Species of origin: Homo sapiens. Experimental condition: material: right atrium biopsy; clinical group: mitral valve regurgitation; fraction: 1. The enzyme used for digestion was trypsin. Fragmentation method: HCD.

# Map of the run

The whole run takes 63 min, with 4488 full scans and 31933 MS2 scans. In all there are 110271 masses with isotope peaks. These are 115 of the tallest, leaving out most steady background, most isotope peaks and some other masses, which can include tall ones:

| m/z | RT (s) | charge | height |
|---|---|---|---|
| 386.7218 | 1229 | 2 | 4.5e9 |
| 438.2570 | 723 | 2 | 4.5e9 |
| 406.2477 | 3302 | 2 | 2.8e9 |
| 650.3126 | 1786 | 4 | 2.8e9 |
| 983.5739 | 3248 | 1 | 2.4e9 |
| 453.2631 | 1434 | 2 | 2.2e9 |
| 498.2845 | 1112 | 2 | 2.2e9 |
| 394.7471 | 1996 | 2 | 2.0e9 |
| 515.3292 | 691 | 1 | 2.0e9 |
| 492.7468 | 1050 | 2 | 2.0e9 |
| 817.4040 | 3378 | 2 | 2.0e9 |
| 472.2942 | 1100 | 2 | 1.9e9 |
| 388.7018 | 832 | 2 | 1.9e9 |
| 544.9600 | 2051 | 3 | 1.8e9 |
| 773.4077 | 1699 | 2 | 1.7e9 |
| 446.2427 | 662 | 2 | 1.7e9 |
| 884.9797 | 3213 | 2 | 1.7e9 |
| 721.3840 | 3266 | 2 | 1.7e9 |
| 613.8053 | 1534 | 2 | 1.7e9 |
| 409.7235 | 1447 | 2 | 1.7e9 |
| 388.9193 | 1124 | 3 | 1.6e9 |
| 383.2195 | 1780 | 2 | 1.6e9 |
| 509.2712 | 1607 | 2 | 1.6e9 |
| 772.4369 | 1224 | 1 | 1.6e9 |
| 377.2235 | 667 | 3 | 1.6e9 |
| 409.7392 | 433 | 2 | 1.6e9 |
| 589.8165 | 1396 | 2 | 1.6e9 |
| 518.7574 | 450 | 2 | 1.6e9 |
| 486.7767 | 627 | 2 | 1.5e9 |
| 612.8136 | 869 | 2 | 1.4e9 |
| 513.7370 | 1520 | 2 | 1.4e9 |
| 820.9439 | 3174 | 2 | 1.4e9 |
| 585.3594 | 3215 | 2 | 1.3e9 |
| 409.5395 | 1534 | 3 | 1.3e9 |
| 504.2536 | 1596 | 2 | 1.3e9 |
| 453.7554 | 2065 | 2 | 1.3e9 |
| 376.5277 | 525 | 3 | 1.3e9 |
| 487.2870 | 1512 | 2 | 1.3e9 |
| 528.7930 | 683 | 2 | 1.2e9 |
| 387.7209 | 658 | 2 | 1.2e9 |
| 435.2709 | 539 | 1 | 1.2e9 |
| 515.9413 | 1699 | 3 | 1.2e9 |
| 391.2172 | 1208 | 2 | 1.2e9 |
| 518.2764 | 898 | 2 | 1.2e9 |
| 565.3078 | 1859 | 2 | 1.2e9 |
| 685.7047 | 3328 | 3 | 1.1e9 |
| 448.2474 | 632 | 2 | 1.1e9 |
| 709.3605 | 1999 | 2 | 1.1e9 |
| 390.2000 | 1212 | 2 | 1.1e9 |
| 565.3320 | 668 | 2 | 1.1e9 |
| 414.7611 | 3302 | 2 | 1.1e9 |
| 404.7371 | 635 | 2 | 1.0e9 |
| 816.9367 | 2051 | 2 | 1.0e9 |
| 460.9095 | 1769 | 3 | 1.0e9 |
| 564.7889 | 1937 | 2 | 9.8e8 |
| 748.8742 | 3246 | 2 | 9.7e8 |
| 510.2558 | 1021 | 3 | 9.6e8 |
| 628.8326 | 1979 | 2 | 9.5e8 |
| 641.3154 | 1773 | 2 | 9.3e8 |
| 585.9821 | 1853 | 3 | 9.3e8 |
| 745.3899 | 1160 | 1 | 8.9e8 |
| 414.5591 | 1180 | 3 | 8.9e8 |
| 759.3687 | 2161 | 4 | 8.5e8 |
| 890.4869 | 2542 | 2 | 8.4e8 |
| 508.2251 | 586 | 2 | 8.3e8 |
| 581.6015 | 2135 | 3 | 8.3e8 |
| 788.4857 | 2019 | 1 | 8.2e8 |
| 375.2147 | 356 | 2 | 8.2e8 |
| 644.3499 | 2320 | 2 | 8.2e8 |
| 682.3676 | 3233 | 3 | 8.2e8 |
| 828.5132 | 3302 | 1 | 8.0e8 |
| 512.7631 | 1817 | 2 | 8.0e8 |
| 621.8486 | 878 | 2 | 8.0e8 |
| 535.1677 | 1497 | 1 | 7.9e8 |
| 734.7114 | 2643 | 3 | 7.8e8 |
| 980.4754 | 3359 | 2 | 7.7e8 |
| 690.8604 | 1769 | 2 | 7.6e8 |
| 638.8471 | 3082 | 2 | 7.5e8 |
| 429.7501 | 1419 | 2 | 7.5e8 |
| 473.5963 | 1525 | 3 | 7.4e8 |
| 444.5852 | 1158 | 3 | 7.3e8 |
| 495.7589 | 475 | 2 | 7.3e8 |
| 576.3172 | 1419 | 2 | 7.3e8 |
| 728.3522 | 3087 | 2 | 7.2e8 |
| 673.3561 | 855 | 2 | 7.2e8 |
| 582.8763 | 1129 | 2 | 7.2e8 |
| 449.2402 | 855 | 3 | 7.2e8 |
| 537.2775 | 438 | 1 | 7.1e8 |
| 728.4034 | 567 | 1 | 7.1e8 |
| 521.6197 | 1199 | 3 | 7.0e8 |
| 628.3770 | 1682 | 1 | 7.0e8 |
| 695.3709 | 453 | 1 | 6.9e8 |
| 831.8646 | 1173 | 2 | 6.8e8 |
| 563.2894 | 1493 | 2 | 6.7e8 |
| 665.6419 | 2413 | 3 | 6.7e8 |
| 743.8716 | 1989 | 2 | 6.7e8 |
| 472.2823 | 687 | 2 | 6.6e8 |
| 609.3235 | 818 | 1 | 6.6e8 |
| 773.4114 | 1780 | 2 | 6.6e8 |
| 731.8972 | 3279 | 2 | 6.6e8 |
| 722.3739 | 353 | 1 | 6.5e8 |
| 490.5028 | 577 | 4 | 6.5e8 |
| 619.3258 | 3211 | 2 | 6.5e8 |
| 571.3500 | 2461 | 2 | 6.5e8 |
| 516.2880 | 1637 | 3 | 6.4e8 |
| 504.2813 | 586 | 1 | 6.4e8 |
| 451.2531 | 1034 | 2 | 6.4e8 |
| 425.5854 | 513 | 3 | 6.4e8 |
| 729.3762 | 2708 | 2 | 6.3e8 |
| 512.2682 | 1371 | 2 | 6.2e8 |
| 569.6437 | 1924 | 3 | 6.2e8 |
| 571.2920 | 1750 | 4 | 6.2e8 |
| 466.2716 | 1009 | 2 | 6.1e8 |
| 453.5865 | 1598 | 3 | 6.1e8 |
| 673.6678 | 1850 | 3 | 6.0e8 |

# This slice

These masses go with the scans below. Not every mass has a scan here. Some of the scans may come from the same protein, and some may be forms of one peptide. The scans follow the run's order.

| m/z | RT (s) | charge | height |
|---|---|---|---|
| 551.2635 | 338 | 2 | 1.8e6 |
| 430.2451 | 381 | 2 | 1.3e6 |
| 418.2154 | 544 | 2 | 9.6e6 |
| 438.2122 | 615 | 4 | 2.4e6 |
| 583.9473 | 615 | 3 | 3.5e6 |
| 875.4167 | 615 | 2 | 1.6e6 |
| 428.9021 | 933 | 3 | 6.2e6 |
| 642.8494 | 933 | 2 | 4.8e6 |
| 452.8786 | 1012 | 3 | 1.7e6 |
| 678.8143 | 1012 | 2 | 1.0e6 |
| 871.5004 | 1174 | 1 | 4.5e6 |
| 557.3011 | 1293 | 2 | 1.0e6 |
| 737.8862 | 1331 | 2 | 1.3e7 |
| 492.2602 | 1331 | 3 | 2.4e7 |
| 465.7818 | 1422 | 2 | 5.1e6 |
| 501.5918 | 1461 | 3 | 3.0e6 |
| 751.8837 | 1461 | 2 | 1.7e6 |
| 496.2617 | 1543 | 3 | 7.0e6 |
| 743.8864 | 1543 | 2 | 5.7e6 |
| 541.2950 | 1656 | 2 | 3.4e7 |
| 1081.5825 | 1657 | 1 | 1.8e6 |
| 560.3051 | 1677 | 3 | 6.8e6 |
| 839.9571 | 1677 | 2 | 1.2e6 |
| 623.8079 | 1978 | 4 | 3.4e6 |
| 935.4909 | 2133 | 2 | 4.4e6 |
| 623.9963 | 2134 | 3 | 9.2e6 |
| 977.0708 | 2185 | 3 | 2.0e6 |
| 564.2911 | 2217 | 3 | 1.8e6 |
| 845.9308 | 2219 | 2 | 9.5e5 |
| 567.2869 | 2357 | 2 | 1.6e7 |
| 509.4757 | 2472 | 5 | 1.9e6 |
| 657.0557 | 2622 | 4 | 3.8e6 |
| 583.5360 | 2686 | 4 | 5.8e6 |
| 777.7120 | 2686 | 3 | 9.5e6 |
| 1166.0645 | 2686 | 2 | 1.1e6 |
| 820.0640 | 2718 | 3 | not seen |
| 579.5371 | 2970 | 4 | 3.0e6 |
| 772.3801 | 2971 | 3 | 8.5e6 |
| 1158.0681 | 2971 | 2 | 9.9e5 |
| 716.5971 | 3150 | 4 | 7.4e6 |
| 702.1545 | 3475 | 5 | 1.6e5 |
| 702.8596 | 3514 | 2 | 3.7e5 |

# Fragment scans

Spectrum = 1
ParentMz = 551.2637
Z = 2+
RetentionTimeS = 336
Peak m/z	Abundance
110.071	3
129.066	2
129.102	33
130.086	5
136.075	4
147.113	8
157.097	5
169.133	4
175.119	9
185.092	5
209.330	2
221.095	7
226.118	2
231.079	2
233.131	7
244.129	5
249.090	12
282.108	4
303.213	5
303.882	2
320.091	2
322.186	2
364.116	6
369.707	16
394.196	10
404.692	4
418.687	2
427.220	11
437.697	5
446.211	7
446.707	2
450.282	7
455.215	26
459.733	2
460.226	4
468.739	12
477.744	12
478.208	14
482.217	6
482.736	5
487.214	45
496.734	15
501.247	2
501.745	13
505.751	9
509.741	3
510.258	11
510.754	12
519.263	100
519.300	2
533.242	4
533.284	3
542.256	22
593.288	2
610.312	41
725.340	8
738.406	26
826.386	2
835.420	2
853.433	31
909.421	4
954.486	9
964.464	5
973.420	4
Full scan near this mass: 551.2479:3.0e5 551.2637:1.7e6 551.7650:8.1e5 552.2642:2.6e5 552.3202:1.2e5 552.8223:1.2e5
Identified fragments: 147.11 y1 | 303.21 y2 | 450.28 y3 | 610.31 y4 | 738.41 y5 | 369.71 y5++ | 853.43 y6 | 427.22 y6++ | 954.49 y7 | 477.74 y7++ | 249.09 b2 | 364.12 b3 | 478.21 b7++ | 129.10 y1-H2O | 130.09 y1-NH3 | 593.29 y4-NH3 | 835.42 y6-H2O | 468.74 y7-H2O++ | 185.09 b2-CH4SO | 231.08 b2-H2O | 221.10 a2 | 519.26 parent-CH4SO++ | 542.26 parent-H2O++
ID: M[Oxidation]TDKC[Carbamidomethyl]FRK
How sure: 0.99
Alternatives: none in contention
Source protein: Mitochondrial import inner membrane translocase subunit Tim13 (TIMM13, Q9Y5L4)

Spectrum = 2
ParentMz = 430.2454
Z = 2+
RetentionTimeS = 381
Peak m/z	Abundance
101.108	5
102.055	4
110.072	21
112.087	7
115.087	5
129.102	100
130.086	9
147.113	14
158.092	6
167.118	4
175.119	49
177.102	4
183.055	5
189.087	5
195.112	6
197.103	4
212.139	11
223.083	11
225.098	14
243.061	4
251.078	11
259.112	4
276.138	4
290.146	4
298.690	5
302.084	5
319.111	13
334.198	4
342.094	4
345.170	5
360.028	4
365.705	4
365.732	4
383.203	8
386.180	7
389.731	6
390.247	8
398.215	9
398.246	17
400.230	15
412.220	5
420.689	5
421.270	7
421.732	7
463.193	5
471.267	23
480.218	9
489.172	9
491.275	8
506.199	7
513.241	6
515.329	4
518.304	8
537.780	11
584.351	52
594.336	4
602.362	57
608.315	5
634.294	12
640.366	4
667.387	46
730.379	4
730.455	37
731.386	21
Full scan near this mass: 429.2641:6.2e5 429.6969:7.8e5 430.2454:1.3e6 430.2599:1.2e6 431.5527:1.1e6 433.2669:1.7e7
Identified fragments: 175.12 y1 | 400.23 y3 | 471.27 y4 | 584.35 y5 | 731.39 y6 | 276.14 b2 | 158.09 y1-NH3 | 383.20 y3-NH3 | 667.39 y6-CH4SO | 212.14 b2-CH4SO | 259.11 b2-NH3 | 101.11 a1 | 398.25 parent-CH4SO++ | 421.73 parent-NH3++ | 112.09 imm R-NH3
ID: KM[Oxidation]IAPQR
How sure: 0.99
Alternatives: none in contention
Source protein: Mitochondrial inner membrane m-AAA protease component paraplegin (SPG7, Q9UQ90)

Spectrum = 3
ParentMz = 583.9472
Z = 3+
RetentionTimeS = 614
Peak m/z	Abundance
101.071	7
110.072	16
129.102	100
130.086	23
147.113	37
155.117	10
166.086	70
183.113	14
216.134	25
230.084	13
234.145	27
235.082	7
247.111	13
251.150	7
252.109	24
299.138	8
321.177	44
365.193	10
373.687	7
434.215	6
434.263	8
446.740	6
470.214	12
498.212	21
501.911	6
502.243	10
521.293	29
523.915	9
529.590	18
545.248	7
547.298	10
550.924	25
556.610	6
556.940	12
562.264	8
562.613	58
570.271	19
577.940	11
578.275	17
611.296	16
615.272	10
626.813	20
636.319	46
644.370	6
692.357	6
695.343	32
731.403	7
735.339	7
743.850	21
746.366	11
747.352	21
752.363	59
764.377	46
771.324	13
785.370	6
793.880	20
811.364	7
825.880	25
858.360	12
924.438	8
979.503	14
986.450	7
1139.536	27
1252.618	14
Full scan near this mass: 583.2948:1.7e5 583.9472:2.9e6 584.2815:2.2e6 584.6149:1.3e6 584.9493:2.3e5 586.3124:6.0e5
Identified fragments: 147.11 y1 | 234.15 y2 | 321.18 y3 | 434.26 y4 | 521.29 y5 | 636.32 y6 | 764.38 y7 | 446.74 y8++ | 979.50 y9 | 1139.54 y10 | 570.27 y10++ | 1252.62 y11 | 626.81 y11++ | 695.34 y12++ | 752.36 y13++ | 501.91 y13+++ | 825.88 y14++ | 550.92 y14+++ | 247.11 b2 | 498.21 b4 | 611.30 b5 | 771.32 b6 | 858.36 b7 | 986.45 b8 | 615.27 b10++ | 129.10 y1-H2O | 130.09 y1-NH3 | 216.13 y2-H2O | 746.37 y7-H2O | 747.35 y7-NH3 | 373.69 y7-H2O++ | 743.85 y13-NH3++ | 793.88 y14-CH4SO++ | 183.11 b2-CH4SO | 434.22 b4-CH4SO | 547.30 b5-CH4SO | 470.21 a4 | 562.61 parent-CH4SO+++ | 577.94 parent-H2O+++ | 578.28 parent-NH3+++ | 251.15 internal HI | 252.11 internal NH | 365.19 internal NHI | 101.07 imm Q | 110.07 imm H | 502.24 y13+++ isotope
ID: VM[Oxidation]NHIC[Carbamidomethyl]SKQDSISSK
How sure: 0.99
Alternatives: none in contention
Source protein: Afamin (AFM, P43652)

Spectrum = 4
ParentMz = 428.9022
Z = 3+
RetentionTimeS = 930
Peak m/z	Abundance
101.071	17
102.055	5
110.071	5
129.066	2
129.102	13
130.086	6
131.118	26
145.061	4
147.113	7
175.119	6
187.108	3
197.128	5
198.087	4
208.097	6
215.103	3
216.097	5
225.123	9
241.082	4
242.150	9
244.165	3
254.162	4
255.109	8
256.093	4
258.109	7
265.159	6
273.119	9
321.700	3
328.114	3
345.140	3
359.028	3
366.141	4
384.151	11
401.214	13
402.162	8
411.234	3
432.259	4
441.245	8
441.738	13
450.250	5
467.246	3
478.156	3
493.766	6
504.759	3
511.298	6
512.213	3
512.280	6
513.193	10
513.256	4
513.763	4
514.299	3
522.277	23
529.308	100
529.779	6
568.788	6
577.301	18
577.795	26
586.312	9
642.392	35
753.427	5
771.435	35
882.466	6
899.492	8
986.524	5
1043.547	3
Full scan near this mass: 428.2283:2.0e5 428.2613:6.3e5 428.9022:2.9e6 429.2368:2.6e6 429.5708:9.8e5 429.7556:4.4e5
Identified fragments: 147.11 y1 | 432.26 y3 | 529.31 y4 | 265.16 y4++ | 642.39 y5 | 321.70 y5++ | 771.44 y6 | 899.49 y7 | 450.25 y7++ | 986.52 y8 | 493.77 y8++ | 1043.55 y9 | 522.28 y9++ | 586.31 y10++ | 242.15 b2 | 129.10 y1-H2O | 130.09 y1-NH3 | 511.30 y4-H2O | 512.28 y4-NH3 | 753.43 y6-H2O | 882.47 y7-NH3 | 441.25 y7-H2O++ | 441.74 y7-NH3++ | 513.76 y9-NH3++ | 577.30 y10-H2O++ | 577.80 y10-NH3++ | 225.12 b2-NH3 | 145.06 internal GS | 198.09 internal SQ-H2O | 216.10 internal SQ | 254.16 internal PR | 255.11 internal QGS-H2O | 258.11 internal QE | 273.12 internal QGS | 345.14 internal SQE | 402.16 internal GSQE | 101.07 imm Q | 102.06 imm E
ID: LQGSQELPREK
How sure: 0.99
Alternatives: none in contention
Source protein: Immunoglobulin heavy constant alpha 1 (IGHA1, P01876) (or a close relative)

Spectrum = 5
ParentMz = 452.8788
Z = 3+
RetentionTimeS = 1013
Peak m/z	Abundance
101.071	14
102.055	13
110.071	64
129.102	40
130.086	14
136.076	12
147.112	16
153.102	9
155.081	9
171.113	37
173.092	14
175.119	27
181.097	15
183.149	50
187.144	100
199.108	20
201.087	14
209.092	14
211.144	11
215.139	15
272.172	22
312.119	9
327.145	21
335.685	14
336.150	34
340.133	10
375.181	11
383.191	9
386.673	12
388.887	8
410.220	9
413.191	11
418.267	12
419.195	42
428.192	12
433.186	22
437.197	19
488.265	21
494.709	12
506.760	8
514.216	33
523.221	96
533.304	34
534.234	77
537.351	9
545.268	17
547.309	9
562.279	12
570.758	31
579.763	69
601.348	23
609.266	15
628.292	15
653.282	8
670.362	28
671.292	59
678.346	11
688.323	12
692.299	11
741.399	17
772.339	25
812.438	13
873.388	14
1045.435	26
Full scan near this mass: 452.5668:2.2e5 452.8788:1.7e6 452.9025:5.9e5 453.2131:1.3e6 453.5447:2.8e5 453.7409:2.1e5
Identified fragments: none
ID: unassigned

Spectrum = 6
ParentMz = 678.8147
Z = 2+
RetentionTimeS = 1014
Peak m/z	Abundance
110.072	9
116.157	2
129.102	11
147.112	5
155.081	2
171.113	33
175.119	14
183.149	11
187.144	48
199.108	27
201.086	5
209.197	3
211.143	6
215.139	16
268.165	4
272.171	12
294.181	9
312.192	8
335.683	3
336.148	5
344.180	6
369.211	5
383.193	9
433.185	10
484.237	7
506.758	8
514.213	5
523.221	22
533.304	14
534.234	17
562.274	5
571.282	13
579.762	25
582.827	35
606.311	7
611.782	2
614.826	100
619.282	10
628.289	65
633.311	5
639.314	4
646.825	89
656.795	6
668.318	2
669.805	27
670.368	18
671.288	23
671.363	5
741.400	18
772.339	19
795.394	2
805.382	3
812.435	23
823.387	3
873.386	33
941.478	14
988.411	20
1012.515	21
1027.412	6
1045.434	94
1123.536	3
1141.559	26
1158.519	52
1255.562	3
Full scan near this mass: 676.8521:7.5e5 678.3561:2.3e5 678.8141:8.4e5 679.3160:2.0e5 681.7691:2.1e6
Identified fragments: none
ID: unassigned

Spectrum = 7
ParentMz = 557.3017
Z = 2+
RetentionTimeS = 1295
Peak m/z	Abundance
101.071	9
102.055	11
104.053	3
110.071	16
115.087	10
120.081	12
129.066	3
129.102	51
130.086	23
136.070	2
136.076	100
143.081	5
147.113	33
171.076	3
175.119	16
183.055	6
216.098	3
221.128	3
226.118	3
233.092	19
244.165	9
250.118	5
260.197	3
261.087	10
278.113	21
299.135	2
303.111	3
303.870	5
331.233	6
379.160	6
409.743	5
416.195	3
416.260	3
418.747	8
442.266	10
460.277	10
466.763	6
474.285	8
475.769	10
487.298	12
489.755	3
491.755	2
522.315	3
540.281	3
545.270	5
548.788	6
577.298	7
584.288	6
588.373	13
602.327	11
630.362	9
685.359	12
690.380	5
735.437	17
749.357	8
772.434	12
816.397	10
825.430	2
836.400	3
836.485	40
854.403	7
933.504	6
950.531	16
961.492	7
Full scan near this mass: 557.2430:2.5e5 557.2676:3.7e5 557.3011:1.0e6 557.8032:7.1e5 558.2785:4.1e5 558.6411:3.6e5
Identified fragments: 147.11 y1 | 260.20 y2 | 331.23 y3 | 460.28 y4 | 588.37 y5 | 735.44 y6 | 836.49 y7 | 418.75 y7++ | 950.53 y8 | 475.77 y8++ | 278.11 b2 | 379.16 b3 | 854.40 b7 | 129.10 y1-H2O | 130.09 y1-NH3 | 442.27 y4-H2O | 409.74 y7-H2O++ | 933.50 y8-NH3 | 466.76 y8-H2O++ | 261.09 b2-NH3 | 836.40 b7-H2O | 250.12 a2 | 548.79 parent-NH3++ | 216.10 internal NT | 102.06 imm E | 120.08 imm F | 136.08 imm Y
ID: YNTFKEALK
How sure: 0.99
Alternatives: none in contention
Source protein: Carbonic anhydrase 3 (CA3, P07451)

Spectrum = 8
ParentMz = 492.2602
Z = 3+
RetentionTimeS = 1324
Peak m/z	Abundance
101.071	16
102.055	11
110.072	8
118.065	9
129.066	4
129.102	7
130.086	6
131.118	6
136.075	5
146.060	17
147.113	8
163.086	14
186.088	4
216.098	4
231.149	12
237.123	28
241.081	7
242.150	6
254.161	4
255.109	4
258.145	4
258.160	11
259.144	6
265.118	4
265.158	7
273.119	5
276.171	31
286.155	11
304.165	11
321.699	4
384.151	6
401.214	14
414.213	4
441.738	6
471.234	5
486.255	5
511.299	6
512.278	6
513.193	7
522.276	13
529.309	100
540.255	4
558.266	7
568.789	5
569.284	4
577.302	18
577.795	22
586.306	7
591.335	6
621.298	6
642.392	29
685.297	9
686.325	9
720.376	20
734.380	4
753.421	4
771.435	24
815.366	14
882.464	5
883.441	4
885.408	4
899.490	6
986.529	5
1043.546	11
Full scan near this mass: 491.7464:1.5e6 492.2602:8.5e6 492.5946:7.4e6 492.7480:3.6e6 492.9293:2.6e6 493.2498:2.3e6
Compared with scan 4, the neutral mass is about 190.07 Da heavier. The peaks in common include that scan's y5, y5++, y6, y7, y8, y9, y9++ and y10++.
Identified fragments: 147.11 y1 | 529.31 y4 | 265.16 y4++ | 642.39 y5 | 321.70 y5++ | 771.44 y6 | 899.49 y7 | 986.53 y8 | 1043.55 y9 | 522.28 y9++ | 586.31 y10++ | 304.17 b2 | 129.10 y1-H2O | 130.09 y1-NH3 | 258.15 y2-H2O | 511.30 y4-H2O | 512.28 y4-NH3 | 753.42 y6-H2O | 882.46 y7-NH3 | 441.74 y7-NH3++ | 577.30 y10-H2O++ | 577.80 y10-NH3++ | 286.16 b2-H2O | 414.21 b3-H2O | 471.23 b4-H2O | 558.27 b5-H2O | 686.33 b6-H2O | 815.37 b7-H2O | 163.09 a1 | 276.17 a2 | 486.26 parent-H2O+++ | 186.09 internal QG | 216.10 internal SQ | 242.15 internal LQ | 254.16 internal PR | 255.11 internal QGS-H2O | 273.12 internal QGS | 101.07 imm Q | 102.06 imm E
ID: W[Trp->Kynurenin]LQGSQELPREK
How sure: 0.85
Alternatives: other (0.15)
Source protein: Immunoglobulin heavy constant alpha 1 (IGHA1, P01876) (or a close relative)

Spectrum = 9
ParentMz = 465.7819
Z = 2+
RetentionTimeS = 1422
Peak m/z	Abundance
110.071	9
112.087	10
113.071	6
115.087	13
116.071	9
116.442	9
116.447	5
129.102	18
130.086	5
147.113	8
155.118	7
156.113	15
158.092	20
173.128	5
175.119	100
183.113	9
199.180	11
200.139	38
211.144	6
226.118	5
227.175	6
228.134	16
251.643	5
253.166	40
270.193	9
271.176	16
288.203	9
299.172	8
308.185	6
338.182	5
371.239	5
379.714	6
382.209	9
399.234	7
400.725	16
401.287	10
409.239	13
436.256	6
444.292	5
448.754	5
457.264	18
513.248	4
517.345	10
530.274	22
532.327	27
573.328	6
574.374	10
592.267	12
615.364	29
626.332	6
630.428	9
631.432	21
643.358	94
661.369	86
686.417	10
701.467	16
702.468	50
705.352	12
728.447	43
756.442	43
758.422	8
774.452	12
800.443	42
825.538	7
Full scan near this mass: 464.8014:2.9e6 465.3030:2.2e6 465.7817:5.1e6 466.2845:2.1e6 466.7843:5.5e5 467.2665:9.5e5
Identified fragments: 175.12 y1 | 288.20 y2 | 401.29 y3 | 532.33 y4 | 661.37 y5 | 409.24 y6++ | 270.19 b2 | 399.23 b3 | 530.27 b4 | 643.36 b5 | 756.44 b6 | 158.09 y1-NH3 | 271.18 y2-NH3 | 800.44 y6-NH3 | 400.73 y6-NH3++ | 253.17 b2-NH3 | 382.21 b3-NH3 | 513.25 b4-NH3 | 626.33 b5-NH3 | 371.24 a3 | 615.36 a5 | 728.45 a6 | 457.26 parent-NH3++ | 199.18 internal LI-CO | 227.18 internal LI | 112.09 imm R-NH3
ID: LREMLIR
How sure: 0.99
Alternatives: none in contention
Source protein: Septin-8 (SEPTIN8, Q92599) (or a close relative)

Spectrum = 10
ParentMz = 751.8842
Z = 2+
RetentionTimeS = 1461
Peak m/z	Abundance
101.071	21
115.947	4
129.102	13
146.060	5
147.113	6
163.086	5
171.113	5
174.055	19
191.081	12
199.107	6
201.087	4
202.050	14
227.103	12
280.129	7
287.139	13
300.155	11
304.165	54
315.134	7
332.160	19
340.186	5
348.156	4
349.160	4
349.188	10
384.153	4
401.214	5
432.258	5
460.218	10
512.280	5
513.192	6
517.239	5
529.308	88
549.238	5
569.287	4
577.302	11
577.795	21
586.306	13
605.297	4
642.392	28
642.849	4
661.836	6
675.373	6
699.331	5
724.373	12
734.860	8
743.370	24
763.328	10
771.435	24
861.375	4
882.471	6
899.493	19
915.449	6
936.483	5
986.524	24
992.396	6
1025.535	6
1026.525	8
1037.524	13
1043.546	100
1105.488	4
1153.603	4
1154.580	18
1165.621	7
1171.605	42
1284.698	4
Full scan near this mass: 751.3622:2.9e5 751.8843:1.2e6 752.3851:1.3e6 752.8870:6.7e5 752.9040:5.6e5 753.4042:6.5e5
Relative to scan 8, the neutral mass is about 28.00 Da heavier. Recurring here: scan 8's y1, y4, y5, y6, y7, y8, y9 and y10++. Moved by the same mass: that scan's b2 to 332.16.
Identified fragments: 147.11 y1 | 432.26 y3 | 529.31 y4 | 642.39 y5 | 771.44 y6 | 899.49 y7 | 986.52 y8 | 1043.55 y9 | 1171.61 y10 | 586.31 y10++ | 1284.70 y11 | 642.85 y11++ | 332.16 b2 | 460.22 b3 | 517.24 b4 | 861.38 b7 | 129.10 y1-H2O | 512.28 y4-NH3 | 882.47 y7-NH3 | 1025.54 y9-H2O | 1026.53 y9-NH3 | 1153.60 y10-H2O | 1154.58 y10-NH3 | 577.30 y10-H2O++ | 577.80 y10-NH3++ | 605.30 b10-H2O++ | 191.08 a1 | 304.17 a2 | 743.37 parent-NH3++ | 340.19 internal ELP | 101.07 imm Q
ID: W[Dioxidation]LQGSQELPREK
How sure: 0.90
Alternatives: none in contention
Source protein: Immunoglobulin heavy constant alpha 1 (IGHA1, P01876) (or a close relative)

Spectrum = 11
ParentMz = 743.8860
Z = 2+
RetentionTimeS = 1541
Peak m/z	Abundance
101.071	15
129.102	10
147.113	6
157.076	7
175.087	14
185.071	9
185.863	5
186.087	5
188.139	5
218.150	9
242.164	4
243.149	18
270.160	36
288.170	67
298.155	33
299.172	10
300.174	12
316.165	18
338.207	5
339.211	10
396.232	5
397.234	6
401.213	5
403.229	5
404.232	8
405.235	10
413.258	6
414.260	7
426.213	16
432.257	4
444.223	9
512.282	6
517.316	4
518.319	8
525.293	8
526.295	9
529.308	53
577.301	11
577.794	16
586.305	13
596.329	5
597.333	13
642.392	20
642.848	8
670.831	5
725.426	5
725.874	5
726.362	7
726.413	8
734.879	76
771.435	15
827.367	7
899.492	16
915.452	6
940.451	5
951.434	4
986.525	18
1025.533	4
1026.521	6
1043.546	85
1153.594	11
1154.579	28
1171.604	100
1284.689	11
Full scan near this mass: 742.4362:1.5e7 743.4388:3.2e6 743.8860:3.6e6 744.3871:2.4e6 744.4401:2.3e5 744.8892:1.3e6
Relative to scan 8, the neutral mass is about 12.00 Da heavier. Recurring here: that scan's y1, y4, y5, y6, y7, y8, y9 and y10++. Moved by the same mass: that scan's b2 to 316.17.
Identified fragments: 147.11 y1 | 432.26 y3 | 529.31 y4 | 642.39 y5 | 771.44 y6 | 899.49 y7 | 986.53 y8 | 1043.55 y9 | 1171.60 y10 | 586.31 y10++ | 1284.69 y11 | 642.85 y11++ | 316.17 b2 | 444.22 b3 | 670.83 b11++ | 129.10 y1-H2O | 512.28 y4-NH3 | 1025.53 y9-H2O | 1026.52 y9-NH3 | 1153.59 y10-H2O | 1154.58 y10-NH3 | 577.30 y10-H2O++ | 577.79 y10-NH3++ | 298.16 b2-H2O | 426.21 b3-H2O | 827.37 b7-H2O | 940.45 b8-H2O | 175.09 a1 | 288.17 a2 | 734.88 parent-H2O++ | 186.09 internal QG | 299.17 internal LQG | 101.07 imm Q
ID: W[Oxidation]LQGSQELPREK
How sure: 0.90
Alternatives: none in contention
Source protein: Immunoglobulin heavy constant alpha 1 (IGHA1, P01876) (or a close relative)

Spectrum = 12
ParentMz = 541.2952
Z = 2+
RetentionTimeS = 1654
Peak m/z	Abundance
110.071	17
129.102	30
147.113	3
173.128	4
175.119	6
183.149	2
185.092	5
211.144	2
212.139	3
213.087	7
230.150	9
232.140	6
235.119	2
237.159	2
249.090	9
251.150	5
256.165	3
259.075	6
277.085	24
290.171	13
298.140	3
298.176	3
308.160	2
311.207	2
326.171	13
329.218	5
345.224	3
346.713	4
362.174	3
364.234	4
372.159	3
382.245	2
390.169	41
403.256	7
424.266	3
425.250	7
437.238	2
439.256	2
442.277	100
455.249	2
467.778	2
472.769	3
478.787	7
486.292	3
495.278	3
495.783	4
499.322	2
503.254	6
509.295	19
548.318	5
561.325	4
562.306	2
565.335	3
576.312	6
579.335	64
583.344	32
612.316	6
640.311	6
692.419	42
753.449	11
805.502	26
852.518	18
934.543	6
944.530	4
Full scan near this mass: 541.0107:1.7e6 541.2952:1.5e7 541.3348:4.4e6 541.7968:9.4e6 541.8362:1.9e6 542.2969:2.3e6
Identified fragments: 175.12 y1 | 232.14 y2 | 345.22 y3 | 442.28 y4 | 579.34 y5 | 290.17 y5++ | 692.42 y6 | 346.71 y6++ | 805.50 y7 | 403.26 y7++ | 934.54 y8 | 467.78 y8++ | 277.09 b2 | 390.17 b3 | 503.25 b4 | 640.31 b5 | 424.27 y4-H2O | 425.25 y4-NH3 | 562.31 y5-NH3 | 213.09 b2-CH4SO | 259.08 b2-H2O | 326.17 b3-CH4SO | 372.16 b3-H2O | 439.26 b4-CH4SO | 576.31 b5-CH4SO | 249.09 a2 | 362.17 a3 | 612.32 a5 | 509.30 parent-CH4SO++ | 183.15 internal PL-CO | 211.14 internal PL | 235.12 internal HP | 251.15 internal LH | 364.23 internal LLH | 110.07 imm H
ID: M[Oxidation]ELLHPLGR
How sure: 0.99
Alternatives: none in contention
Source protein: Methylmalonyl-CoA epimerase, mitochondrial (MCEE, Q96PE7)
Probably mixed in: TKVGLPPLEK/2 at m/z 541.33, with 147.11 y1 | 230.15 b2 | 329.22 b3 | 486.29 y4 | 499.32 b5 | 583.34 y5 | 753.45 y7 | 852.52 y8

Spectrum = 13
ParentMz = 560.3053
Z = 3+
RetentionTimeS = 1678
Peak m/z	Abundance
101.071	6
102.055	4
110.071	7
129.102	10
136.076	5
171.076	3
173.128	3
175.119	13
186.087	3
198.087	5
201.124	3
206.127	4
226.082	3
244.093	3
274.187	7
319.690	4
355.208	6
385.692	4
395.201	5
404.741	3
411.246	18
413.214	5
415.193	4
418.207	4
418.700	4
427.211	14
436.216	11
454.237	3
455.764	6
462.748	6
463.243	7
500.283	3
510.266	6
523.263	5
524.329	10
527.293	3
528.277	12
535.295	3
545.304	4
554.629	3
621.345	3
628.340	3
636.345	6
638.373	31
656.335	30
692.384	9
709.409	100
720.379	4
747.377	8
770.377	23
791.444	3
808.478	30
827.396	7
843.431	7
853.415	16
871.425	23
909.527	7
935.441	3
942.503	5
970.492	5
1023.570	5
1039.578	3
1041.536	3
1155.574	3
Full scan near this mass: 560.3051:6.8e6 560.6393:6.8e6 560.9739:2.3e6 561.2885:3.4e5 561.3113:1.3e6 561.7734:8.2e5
Identified fragments: 175.12 y1 | 274.19 y2 | 411.25 y3 | 206.13 y3++ | 524.33 y4 | 638.37 y5 | 319.69 y5++ | 709.41 y6 | 355.21 y6++ | 808.48 y7 | 404.74 y7++ | 909.53 y8 | 1023.57 y9 | 415.19 b3 | 528.28 b4 | 656.34 b5 | 770.38 b6 | 385.69 b6++ | 871.43 b7 | 436.22 b7++ | 970.49 b8 | 1041.54 b9 | 1155.57 b10 | 621.35 y5-NH3 | 692.38 y6-NH3 | 791.44 y7-NH3 | 510.27 b4-H2O | 853.42 b7-H2O | 427.21 b7-H2O++ | 102.06 a1 | 500.28 a4 | 628.34 a5 | 843.43 a7 | 942.50 a8 | 554.63 parent-NH3+++ | 173.13 internal TV-CO | 186.09 internal AN | 201.12 internal TV | 527.29 internal RELQ | 101.07 imm Q | 110.07 imm H
ID: ERELQNTVANLHVR
How sure: 0.99
Alternatives: none in contention
Source protein: Secretory carrier-associated membrane protein 2 (SCAMP2, O15127)

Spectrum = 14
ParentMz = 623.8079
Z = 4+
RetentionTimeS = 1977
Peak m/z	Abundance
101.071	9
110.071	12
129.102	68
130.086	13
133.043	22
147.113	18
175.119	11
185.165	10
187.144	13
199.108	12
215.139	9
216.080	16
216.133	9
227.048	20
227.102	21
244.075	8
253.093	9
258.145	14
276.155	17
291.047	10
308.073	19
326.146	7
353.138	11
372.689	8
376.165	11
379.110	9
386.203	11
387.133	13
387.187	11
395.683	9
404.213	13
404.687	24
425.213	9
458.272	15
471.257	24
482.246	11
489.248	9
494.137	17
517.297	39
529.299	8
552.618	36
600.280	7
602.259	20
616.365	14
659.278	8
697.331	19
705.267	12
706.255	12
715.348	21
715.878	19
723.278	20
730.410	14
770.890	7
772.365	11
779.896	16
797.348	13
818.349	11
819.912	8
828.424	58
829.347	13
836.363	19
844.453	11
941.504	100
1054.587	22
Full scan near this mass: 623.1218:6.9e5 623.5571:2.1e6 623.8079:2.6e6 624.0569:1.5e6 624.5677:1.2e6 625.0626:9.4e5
Identified fragments: 147.11 y1 | 276.16 y2 | 404.21 y3 | 517.30 y4 | 616.37 y5 | 730.41 y6 | 844.45 y7 | 941.50 y8 | 471.26 y8++ | 1054.59 y9 | 779.90 y13++ | 828.42 y14++ | 552.62 y14+++ | 308.07 b2 | 379.11 b3 | 494.14 b4 | 723.28 b6 | 836.36 b7 | 129.10 y1-H2O | 130.09 y1-NH3 | 258.15 y2-H2O | 386.20 y3-H2O | 387.19 y3-NH3 | 770.89 y13-H2O++ | 819.91 y14-NH3++ | 244.08 b2-CH4SO | 659.28 b6-CH4SO | 705.27 b6-H2O | 706.26 b6-NH3 | 353.14 b6-H2O++ | 772.37 b7-CH4SO | 818.35 b7-H2O | 133.04 a1 | 187.14 internal TL-CO | 199.11 internal PE-CO | 215.14 internal TL | 216.13 internal SK | 227.10 internal PE | 326.15 internal PNN | 376.17 internal C[Carbamidomethyl]SK | 387.13 internal PEC[Carbamidomethyl] | 425.21 internal PNNV | 489.25 internal C[Carbamidomethyl]SKL | 602.26 internal PEC[Carbamidomethyl]SK | 715.35 internal PEC[Carbamidomethyl]SKL | 101.07 imm Q
ID: C[Carbamidomethyl]M[Oxidation]ADKTLPEC[Carbamidomethyl]SKLPNNVLQEK selected as M+1
How sure: 0.99
Alternatives: none in contention
Source protein: Afamin (AFM, P43652)

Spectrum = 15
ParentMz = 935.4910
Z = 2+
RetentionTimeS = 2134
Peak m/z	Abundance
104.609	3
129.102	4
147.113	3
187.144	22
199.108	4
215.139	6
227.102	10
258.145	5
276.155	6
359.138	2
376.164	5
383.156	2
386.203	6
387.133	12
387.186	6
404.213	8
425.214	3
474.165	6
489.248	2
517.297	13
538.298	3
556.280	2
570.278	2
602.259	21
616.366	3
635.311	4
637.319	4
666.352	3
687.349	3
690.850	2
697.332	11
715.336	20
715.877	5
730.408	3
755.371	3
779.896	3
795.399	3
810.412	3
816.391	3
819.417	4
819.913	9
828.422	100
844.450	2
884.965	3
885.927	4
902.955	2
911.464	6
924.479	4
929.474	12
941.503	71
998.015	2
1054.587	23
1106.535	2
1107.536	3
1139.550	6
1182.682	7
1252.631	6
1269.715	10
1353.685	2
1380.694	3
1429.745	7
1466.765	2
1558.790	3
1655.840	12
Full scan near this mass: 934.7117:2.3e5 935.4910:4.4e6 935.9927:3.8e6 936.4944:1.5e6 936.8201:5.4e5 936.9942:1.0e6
Identified fragments: 147.11 y1 | 276.16 y2 | 404.21 y3 | 517.30 y4 | 616.37 y5 | 730.41 y6 | 844.45 y7 | 941.50 y8 | 1054.59 y9 | 1182.68 y10 | 1269.72 y11 | 1429.75 y12 | 1558.79 y13 | 779.90 y13++ | 1655.84 y14 | 828.42 y14++ | 884.97 y15++ | 215.14 b2 | 816.39 b7 | 929.47 b8 | 1353.69 b12 | 1466.77 b13 | 129.10 y1-H2O | 258.15 y2-H2O | 386.20 y3-H2O | 387.19 y3-NH3 | 924.48 y8-NH3 | 819.42 y14-H2O++ | 819.91 y14-NH3++ | 911.46 b8-H2O | 187.14 a2 | 199.11 internal PE-CO | 227.10 internal PE | 376.16 internal C[Carbamidomethyl]SK | 387.13 internal PEC[Carbamidomethyl] | 425.21 internal PNNV | 474.17 internal PEC[Carbamidomethyl]S | 489.25 internal C[Carbamidomethyl]SKL | 538.30 internal PNNVL | 602.26 internal PEC[Carbamidomethyl]SK | 666.35 internal PNNVLQ
ID: TLPEC[Carbamidomethyl]SKLPNNVLQEK
How sure: 0.99
Alternatives: none in contention
Source protein: Afamin (AFM, P43652)

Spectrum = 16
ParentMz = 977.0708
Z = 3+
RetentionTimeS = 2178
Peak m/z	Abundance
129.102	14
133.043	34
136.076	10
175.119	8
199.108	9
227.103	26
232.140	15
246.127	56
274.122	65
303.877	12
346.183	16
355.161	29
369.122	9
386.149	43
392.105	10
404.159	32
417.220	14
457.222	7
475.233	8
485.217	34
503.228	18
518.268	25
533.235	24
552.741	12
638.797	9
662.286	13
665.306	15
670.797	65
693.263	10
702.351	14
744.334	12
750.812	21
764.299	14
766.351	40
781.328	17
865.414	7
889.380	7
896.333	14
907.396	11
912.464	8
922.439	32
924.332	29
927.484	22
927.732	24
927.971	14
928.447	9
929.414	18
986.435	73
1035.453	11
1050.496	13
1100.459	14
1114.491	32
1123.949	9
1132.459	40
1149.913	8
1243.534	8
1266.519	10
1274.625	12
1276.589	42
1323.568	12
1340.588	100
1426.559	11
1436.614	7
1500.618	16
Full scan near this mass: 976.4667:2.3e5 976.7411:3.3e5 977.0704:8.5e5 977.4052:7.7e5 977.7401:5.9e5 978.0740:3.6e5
Identified fragments: none
ID: none found

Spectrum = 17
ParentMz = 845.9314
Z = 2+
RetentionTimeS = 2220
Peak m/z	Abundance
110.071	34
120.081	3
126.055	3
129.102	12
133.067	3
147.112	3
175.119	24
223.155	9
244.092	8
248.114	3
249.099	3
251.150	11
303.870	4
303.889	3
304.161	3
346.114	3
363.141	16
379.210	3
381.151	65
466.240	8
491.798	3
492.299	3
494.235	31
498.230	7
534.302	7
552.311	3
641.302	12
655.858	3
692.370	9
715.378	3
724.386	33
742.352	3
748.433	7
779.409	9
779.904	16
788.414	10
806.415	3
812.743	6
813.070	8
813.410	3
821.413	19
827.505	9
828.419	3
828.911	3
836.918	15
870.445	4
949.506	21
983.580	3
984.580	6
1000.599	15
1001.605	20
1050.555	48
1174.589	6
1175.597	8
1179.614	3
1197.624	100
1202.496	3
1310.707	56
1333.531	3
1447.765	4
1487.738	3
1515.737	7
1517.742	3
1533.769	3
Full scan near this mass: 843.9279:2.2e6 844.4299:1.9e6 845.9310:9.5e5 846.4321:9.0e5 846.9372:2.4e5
Identified fragments: 175.12 y1 | 304.16 y2 | 692.37 y5 | 821.41 y6 | 949.51 y7 | 1050.56 y8 | 1197.62 y9 | 1310.71 y10 | 655.86 y10++ | 1447.77 y11 | 724.39 y11++ | 788.41 y12++ | 244.09 b2 | 381.15 b3 | 494.24 b4 | 641.30 b5 | 742.35 b6 | 870.45 b7 | 1179.61 y9-H2O | 715.38 y11-H2O++ | 779.41 y12-H2O++ | 779.90 y12-NH3++ | 363.14 b3-H2O | 466.24 a4 | 836.92 parent-H2O++ | 223.16 internal HL-CO | 251.15 internal HL | 379.21 internal QHL | 110.07 imm H | 120.08 imm F
ID: DQHLFTKEQLFER
How sure: 0.99
Alternatives: none in contention
Source protein: Mitochondrial inner membrane m-AAA protease component paraplegin (SPG7, Q9UQ90)

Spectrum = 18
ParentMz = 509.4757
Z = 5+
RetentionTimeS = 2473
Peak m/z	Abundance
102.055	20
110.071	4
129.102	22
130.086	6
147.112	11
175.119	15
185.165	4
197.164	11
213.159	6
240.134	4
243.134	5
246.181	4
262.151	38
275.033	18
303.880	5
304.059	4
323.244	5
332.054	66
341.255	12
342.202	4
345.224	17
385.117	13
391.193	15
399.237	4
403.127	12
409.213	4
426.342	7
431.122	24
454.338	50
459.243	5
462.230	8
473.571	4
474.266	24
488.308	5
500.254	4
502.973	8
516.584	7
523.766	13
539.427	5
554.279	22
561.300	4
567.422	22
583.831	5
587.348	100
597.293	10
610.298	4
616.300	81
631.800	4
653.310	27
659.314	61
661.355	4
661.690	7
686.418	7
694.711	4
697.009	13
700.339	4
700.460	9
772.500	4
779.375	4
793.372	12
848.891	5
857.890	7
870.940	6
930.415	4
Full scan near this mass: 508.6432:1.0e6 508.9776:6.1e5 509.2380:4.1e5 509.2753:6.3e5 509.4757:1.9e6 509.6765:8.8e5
Identified fragments: none
ID: not identified

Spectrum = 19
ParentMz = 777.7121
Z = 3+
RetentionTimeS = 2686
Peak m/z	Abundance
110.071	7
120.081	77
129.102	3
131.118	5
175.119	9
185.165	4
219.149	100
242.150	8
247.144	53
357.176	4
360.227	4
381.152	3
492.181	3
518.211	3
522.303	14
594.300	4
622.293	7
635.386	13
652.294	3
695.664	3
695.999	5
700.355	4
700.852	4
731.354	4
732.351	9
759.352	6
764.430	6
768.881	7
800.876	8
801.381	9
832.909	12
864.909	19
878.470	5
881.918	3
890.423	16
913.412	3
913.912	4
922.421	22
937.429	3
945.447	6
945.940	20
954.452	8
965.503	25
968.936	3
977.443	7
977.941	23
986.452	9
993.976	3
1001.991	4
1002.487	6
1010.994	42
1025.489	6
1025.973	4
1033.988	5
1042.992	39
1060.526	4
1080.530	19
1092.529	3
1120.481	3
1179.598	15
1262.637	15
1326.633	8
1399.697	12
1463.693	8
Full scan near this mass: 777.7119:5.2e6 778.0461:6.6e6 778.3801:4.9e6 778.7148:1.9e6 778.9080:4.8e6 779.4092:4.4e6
Identified fragments: 175.12 y1 | 522.30 y4 | 635.39 y5 | 764.43 y6 | 878.47 y7 | 965.50 y8 | 1080.53 y9 | 1179.60 y10 | 1326.63 y11 | 1463.69 y12 | 732.35 y12++ | 800.88 y13++ | 864.91 y15++ | 922.42 y16++ | 986.45 y17++ | 1042.99 y18++ | 695.66 y18+++ | 1092.53 y19++ | 247.14 b2 | 360.23 b3 | 1262.64 y11-CH4SO | 1399.70 y12-CH4SO | 700.36 y12-CH4SO++ | 768.88 y13-CH4SO++ | 832.91 y15-CH4SO++ | 890.42 y16-CH4SO++ | 913.41 y16-H2O++ | 913.91 y16-NH3++ | 954.45 y17-CH4SO++ | 977.44 y17-H2O++ | 977.94 y17-NH3++ | 1010.99 y18-CH4SO++ | 1033.99 y18-H2O++ | 1060.53 y19-CH4SO++ | 219.15 a2 | 242.15 internal LQ | 357.18 internal LQD | 381.15 internal DGAH | 110.07 imm H | 120.08 imm F | 696.00 y18+++ isotope | 700.85 y12-CH4SO++ isotope | 801.38 y13++ isotope
ID: FVLQDGAHHM[Oxidation]VDSNEISFIR
How sure: 0.99
Alternatives: none in contention
Source protein: Elongation factor G, mitochondrial (GFM1, Q96RP9)

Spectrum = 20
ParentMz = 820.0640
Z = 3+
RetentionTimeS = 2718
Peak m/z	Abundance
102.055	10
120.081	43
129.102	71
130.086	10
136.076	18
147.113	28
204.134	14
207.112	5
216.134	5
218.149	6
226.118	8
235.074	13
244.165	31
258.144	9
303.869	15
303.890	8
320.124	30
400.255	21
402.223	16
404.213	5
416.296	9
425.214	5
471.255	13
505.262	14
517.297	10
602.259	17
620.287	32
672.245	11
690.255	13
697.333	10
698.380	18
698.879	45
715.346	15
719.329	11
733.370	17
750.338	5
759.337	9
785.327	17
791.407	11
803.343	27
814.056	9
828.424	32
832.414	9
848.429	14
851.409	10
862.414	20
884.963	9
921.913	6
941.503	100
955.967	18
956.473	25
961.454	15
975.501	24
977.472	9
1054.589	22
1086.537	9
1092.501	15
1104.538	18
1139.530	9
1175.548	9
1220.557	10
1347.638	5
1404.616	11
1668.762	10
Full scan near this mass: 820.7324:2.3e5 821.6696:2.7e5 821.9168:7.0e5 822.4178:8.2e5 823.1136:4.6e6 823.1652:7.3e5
Identified fragments: 147.11 y1 | 404.21 y3 | 517.30 y4 | 941.50 y8 | 471.26 y8++ | 1054.59 y9 | 828.42 y14++ | 884.96 y15++ | 690.26 b6 | 803.34 b7 | 759.34 b13++ | 921.91 b16++ | 129.10 y1-H2O | 130.09 y1-NH3 | 258.14 y2-H2O | 672.25 b6-H2O | 785.33 b7-H2O | 750.34 b13-H2O++ | 814.06 parent-H2O+++ | 425.21 internal PNNV | 602.26 internal PEC[Carbamidomethyl]SK | 715.35 internal PEC[Carbamidomethyl]SKL | 102.06 imm E
ID: C[Pyro-carbamidomethyl]MADKTLPEC[Carbamidomethyl]SKLPNNVLQEK
How sure: 0.35
Alternatives: other (0.65)
Source protein: Afamin (AFM, P43652), if the peptide is right

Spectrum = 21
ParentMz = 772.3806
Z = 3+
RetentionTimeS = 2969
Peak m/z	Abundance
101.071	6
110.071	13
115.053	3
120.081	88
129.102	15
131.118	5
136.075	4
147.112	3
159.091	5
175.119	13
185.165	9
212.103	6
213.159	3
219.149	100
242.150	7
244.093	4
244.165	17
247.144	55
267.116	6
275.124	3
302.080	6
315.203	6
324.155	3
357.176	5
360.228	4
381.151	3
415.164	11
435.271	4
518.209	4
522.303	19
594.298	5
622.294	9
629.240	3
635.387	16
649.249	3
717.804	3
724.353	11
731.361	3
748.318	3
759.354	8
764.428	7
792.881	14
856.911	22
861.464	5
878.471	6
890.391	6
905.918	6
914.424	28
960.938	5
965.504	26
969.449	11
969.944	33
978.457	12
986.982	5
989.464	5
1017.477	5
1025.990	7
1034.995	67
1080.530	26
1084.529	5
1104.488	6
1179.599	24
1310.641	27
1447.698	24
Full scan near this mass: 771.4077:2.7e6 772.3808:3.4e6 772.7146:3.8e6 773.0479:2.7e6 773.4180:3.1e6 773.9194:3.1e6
Compared with scan 19, the neutral mass is about 15.99 Da lighter. The peaks in common include that scan's y1, y4, y5, y6, y7, y8, y9 and y10. Shifted by that mass, divided by the ion's charge: scan 19's y11 to 1310.64, y12 to 1447.70, y12++ to 724.35, y13++ to 792.88, y15++ to 856.91.
Identified fragments: 175.12 y1 | 435.27 y3 | 522.30 y4 | 635.39 y5 | 764.43 y6 | 878.47 y7 | 965.50 y8 | 1080.53 y9 | 1179.60 y10 | 1310.64 y11 | 1447.70 y12 | 724.35 y12++ | 792.88 y13++ | 856.91 y15++ | 914.42 y16++ | 978.46 y17++ | 1035.00 y18++ | 1084.53 y19++ | 247.14 b2 | 360.23 b3 | 905.92 y16-NH3++ | 969.45 y17-H2O++ | 969.94 y17-NH3++ | 1025.99 y18-H2O++ | 219.15 a2 | 185.17 internal VL-CO | 213.16 internal VL | 242.15 internal LQ | 244.09 internal QD | 275.12 internal HH | 357.18 internal LQD | 381.15 internal DGAH | 101.07 imm Q | 110.07 imm H | 120.08 imm F
ID: FVLQDGAHHMVDSNEISFIR
How sure: 0.99
Alternatives: none in contention
Source protein: Elongation factor G, mitochondrial (GFM1, Q96RP9)

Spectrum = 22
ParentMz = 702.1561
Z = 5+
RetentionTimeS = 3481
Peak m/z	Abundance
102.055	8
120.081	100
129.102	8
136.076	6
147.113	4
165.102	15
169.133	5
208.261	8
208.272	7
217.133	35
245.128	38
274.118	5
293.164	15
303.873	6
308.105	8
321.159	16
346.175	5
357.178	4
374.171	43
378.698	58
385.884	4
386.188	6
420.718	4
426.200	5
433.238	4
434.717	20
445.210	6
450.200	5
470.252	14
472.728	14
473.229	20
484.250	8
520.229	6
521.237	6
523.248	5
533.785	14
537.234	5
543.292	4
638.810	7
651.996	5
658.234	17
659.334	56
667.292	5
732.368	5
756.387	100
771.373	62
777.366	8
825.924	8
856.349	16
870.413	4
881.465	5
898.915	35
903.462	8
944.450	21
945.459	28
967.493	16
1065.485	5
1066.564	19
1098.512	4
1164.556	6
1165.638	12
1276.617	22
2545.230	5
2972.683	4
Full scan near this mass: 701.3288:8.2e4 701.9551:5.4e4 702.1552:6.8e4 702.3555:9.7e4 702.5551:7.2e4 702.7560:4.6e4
Identified fragments: 147.11 y1 | 433.24 y4 | 659.33 y6 | 756.39 y7 | 378.70 y7++ | 903.46 y8 | 1276.62 y11 | 638.81 y11++ | 543.29 b5 | 771.37 b7 | 386.19 b7++ | 434.72 b8++ | 967.49 b9 | 484.25 b9++ | 1066.56 b10 | 533.79 b10++ | 1165.64 b11 | 825.92 b15++ | 129.10 y1-H2O | 426.20 b8-NH3++ | 217.13 internal PF-CO | 245.13 internal PF | 357.18 internal LEN | 374.17 internal PFE | 521.24 internal PFEF | 523.25 internal PPEAQ | 102.06 imm E | 120.08 imm F | 136.08 imm Y
ID: SAIRDNNPVVVLENELM[Oxidation]YGVPFEFPPEAQSK selected as M+1
How sure: 0.90
Alternatives: none in contention
Source protein: Pyruvate dehydrogenase E1 component subunit beta, mitochondrial (PDHB, P11177)

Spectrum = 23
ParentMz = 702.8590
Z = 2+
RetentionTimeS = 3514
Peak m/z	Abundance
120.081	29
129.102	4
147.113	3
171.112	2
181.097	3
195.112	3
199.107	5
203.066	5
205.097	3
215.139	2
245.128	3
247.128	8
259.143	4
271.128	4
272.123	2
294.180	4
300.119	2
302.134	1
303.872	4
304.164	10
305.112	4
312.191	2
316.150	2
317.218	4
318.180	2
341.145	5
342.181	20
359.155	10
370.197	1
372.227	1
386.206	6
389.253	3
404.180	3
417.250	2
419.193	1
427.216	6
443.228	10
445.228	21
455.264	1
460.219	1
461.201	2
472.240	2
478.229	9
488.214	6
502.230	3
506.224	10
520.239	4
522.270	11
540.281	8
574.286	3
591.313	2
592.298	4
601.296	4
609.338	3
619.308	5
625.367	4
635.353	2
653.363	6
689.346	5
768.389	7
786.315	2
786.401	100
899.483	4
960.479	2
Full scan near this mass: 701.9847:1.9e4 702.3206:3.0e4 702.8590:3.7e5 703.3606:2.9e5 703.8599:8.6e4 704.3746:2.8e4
Identified fragments: 247.13 y2 | 445.23 y4 | 592.30 y5 | 689.35 y6 | 786.40 y7 | 899.48 y8 | 203.07 b2 | 302.13 b3 | 359.16 b4 | 506.22 b5 | 619.31 b6 | 960.48 b9 | 427.22 y4-H2O | 574.29 y5-H2O | 768.39 y7-H2O | 341.15 b4-H2O | 488.21 b5-H2O | 601.30 b6-H2O | 478.23 a5 | 591.31 a6 | 171.11 internal PT-CO | 181.10 internal PT-H2O | 195.11 internal PP | 199.11 internal PT | 205.10 internal GF | 215.14 internal TL | 245.13 internal PF | 272.12 internal DVG | 294.18 internal PTL-H2O | 304.16 internal VGF | 312.19 internal PTL | 318.18 internal GFL | 342.18 internal PPF | 417.25 internal VGFL | 419.19 internal DVGF | 443.23 internal PFPT | 455.26 internal FLPP | 540.28 internal PPFPT | 653.36 internal PPFPTL | 120.08 imm F
ID: SDVGFLPPFPTLD
How sure: 0.99
Alternatives: none in contention
Source protein: Afamin (AFM, P43652)

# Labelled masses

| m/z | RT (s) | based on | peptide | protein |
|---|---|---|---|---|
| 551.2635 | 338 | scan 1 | M[Oxidation]TDKC[Carbamidomethyl]FRK | TIMM13 |
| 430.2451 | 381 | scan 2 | KM[Oxidation]IAPQR | SPG7 |
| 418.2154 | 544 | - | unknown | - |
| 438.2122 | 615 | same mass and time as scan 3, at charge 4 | VM[Oxidation]NHIC[Carbamidomethyl]SKQDSISSK | AFM |
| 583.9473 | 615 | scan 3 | VM[Oxidation]NHIC[Carbamidomethyl]SKQDSISSK | AFM |
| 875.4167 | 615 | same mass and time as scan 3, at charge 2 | VM[Oxidation]NHIC[Carbamidomethyl]SKQDSISSK | AFM |
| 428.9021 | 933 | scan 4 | LQGSQELPREK | IGHA1 (or a close relative) |
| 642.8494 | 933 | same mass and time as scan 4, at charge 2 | LQGSQELPREK | IGHA1 (or a close relative) |
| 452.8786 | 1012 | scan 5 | unknown | - |
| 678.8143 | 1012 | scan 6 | unknown | - |
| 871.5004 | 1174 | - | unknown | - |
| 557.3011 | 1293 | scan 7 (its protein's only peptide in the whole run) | YNTFKEALK | CA3 (rests on one peptide) |
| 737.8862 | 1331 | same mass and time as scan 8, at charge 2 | W[Trp->Kynurenin]LQGSQELPREK | IGHA1 (or a close relative) |
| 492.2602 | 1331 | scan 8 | W[Trp->Kynurenin]LQGSQELPREK | IGHA1 (or a close relative) |
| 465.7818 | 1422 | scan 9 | LREMLIR | SEPTIN8 (or a close relative) |
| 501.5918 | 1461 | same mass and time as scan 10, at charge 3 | W[Dioxidation]LQGSQELPREK | IGHA1 (or a close relative) |
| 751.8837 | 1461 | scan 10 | W[Dioxidation]LQGSQELPREK | IGHA1 (or a close relative) |
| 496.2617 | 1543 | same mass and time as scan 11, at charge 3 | W[Oxidation]LQGSQELPREK | IGHA1 (or a close relative) |
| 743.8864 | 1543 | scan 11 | W[Oxidation]LQGSQELPREK | IGHA1 (or a close relative) |
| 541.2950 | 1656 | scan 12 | M[Oxidation]ELLHPLGR | MCEE |
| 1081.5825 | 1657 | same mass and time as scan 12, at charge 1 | M[Oxidation]ELLHPLGR | MCEE |
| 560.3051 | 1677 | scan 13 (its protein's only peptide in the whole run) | ERELQNTVANLHVR | SCAMP2 (rests on one peptide) |
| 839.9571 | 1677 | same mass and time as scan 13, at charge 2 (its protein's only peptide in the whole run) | ERELQNTVANLHVR | SCAMP2 (rests on one peptide) |
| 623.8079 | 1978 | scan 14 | C[Carbamidomethyl]M[Oxidation]ADKTLPEC[Carbamidomethyl]SKLPNNVLQEK selected as M+1 | AFM |
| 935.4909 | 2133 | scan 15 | TLPEC[Carbamidomethyl]SKLPNNVLQEK | AFM |
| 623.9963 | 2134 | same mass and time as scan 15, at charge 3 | TLPEC[Carbamidomethyl]SKLPNNVLQEK | AFM |
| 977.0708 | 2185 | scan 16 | unknown | - |
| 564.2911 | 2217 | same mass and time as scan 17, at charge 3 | DQHLFTKEQLFER | SPG7 |
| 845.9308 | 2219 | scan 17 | DQHLFTKEQLFER | SPG7 |
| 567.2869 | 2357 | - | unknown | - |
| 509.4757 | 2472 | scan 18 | unknown | - |
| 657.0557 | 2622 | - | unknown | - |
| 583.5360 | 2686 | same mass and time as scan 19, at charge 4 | FVLQDGAHHM[Oxidation]VDSNEISFIR | GFM1 |
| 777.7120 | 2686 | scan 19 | FVLQDGAHHM[Oxidation]VDSNEISFIR | GFM1 |
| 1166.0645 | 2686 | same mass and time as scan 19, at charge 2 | FVLQDGAHHM[Oxidation]VDSNEISFIR | GFM1 |
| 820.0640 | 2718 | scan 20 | C[Pyro-carbamidomethyl]MADKTLPEC[Carbamidomethyl]SKLPNNVLQEK (only a guess) | AFM, if the peptide is right |
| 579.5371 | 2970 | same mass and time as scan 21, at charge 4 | FVLQDGAHHMVDSNEISFIR | GFM1 |
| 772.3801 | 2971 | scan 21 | FVLQDGAHHMVDSNEISFIR | GFM1 |
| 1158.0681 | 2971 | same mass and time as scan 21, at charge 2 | FVLQDGAHHMVDSNEISFIR | GFM1 |
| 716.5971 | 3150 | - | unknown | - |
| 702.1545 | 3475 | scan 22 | SAIRDNNPVVVLENELM[Oxidation]YGVPFEFPPEAQSK selected as M+1 | PDHB |
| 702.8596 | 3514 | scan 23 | SDVGFLPPFPTLD | AFM |

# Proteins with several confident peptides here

- Scans 2 and 17: 2 peptides of Mitochondrial inner membrane m-AAA protease component paraplegin (SPG7, Q9UQ90). These scans cover residues 613-625 and 756-762 of its 795 residues.
- Scans 3, 14, 15 and 23: 4 peptides of Afamin (AFM, P43652). These scans cover residues 77-97, 131-143 and 284-298 of its 599 residues. Scan 20 may belong here too.
- Scans 4, 8, 10 and 11: 2 peptides of Immunoglobulin heavy constant alpha 1 (IGHA1, P01876). These scans cover residues 264-275 of its 398 residues. Each could also come from a close relative.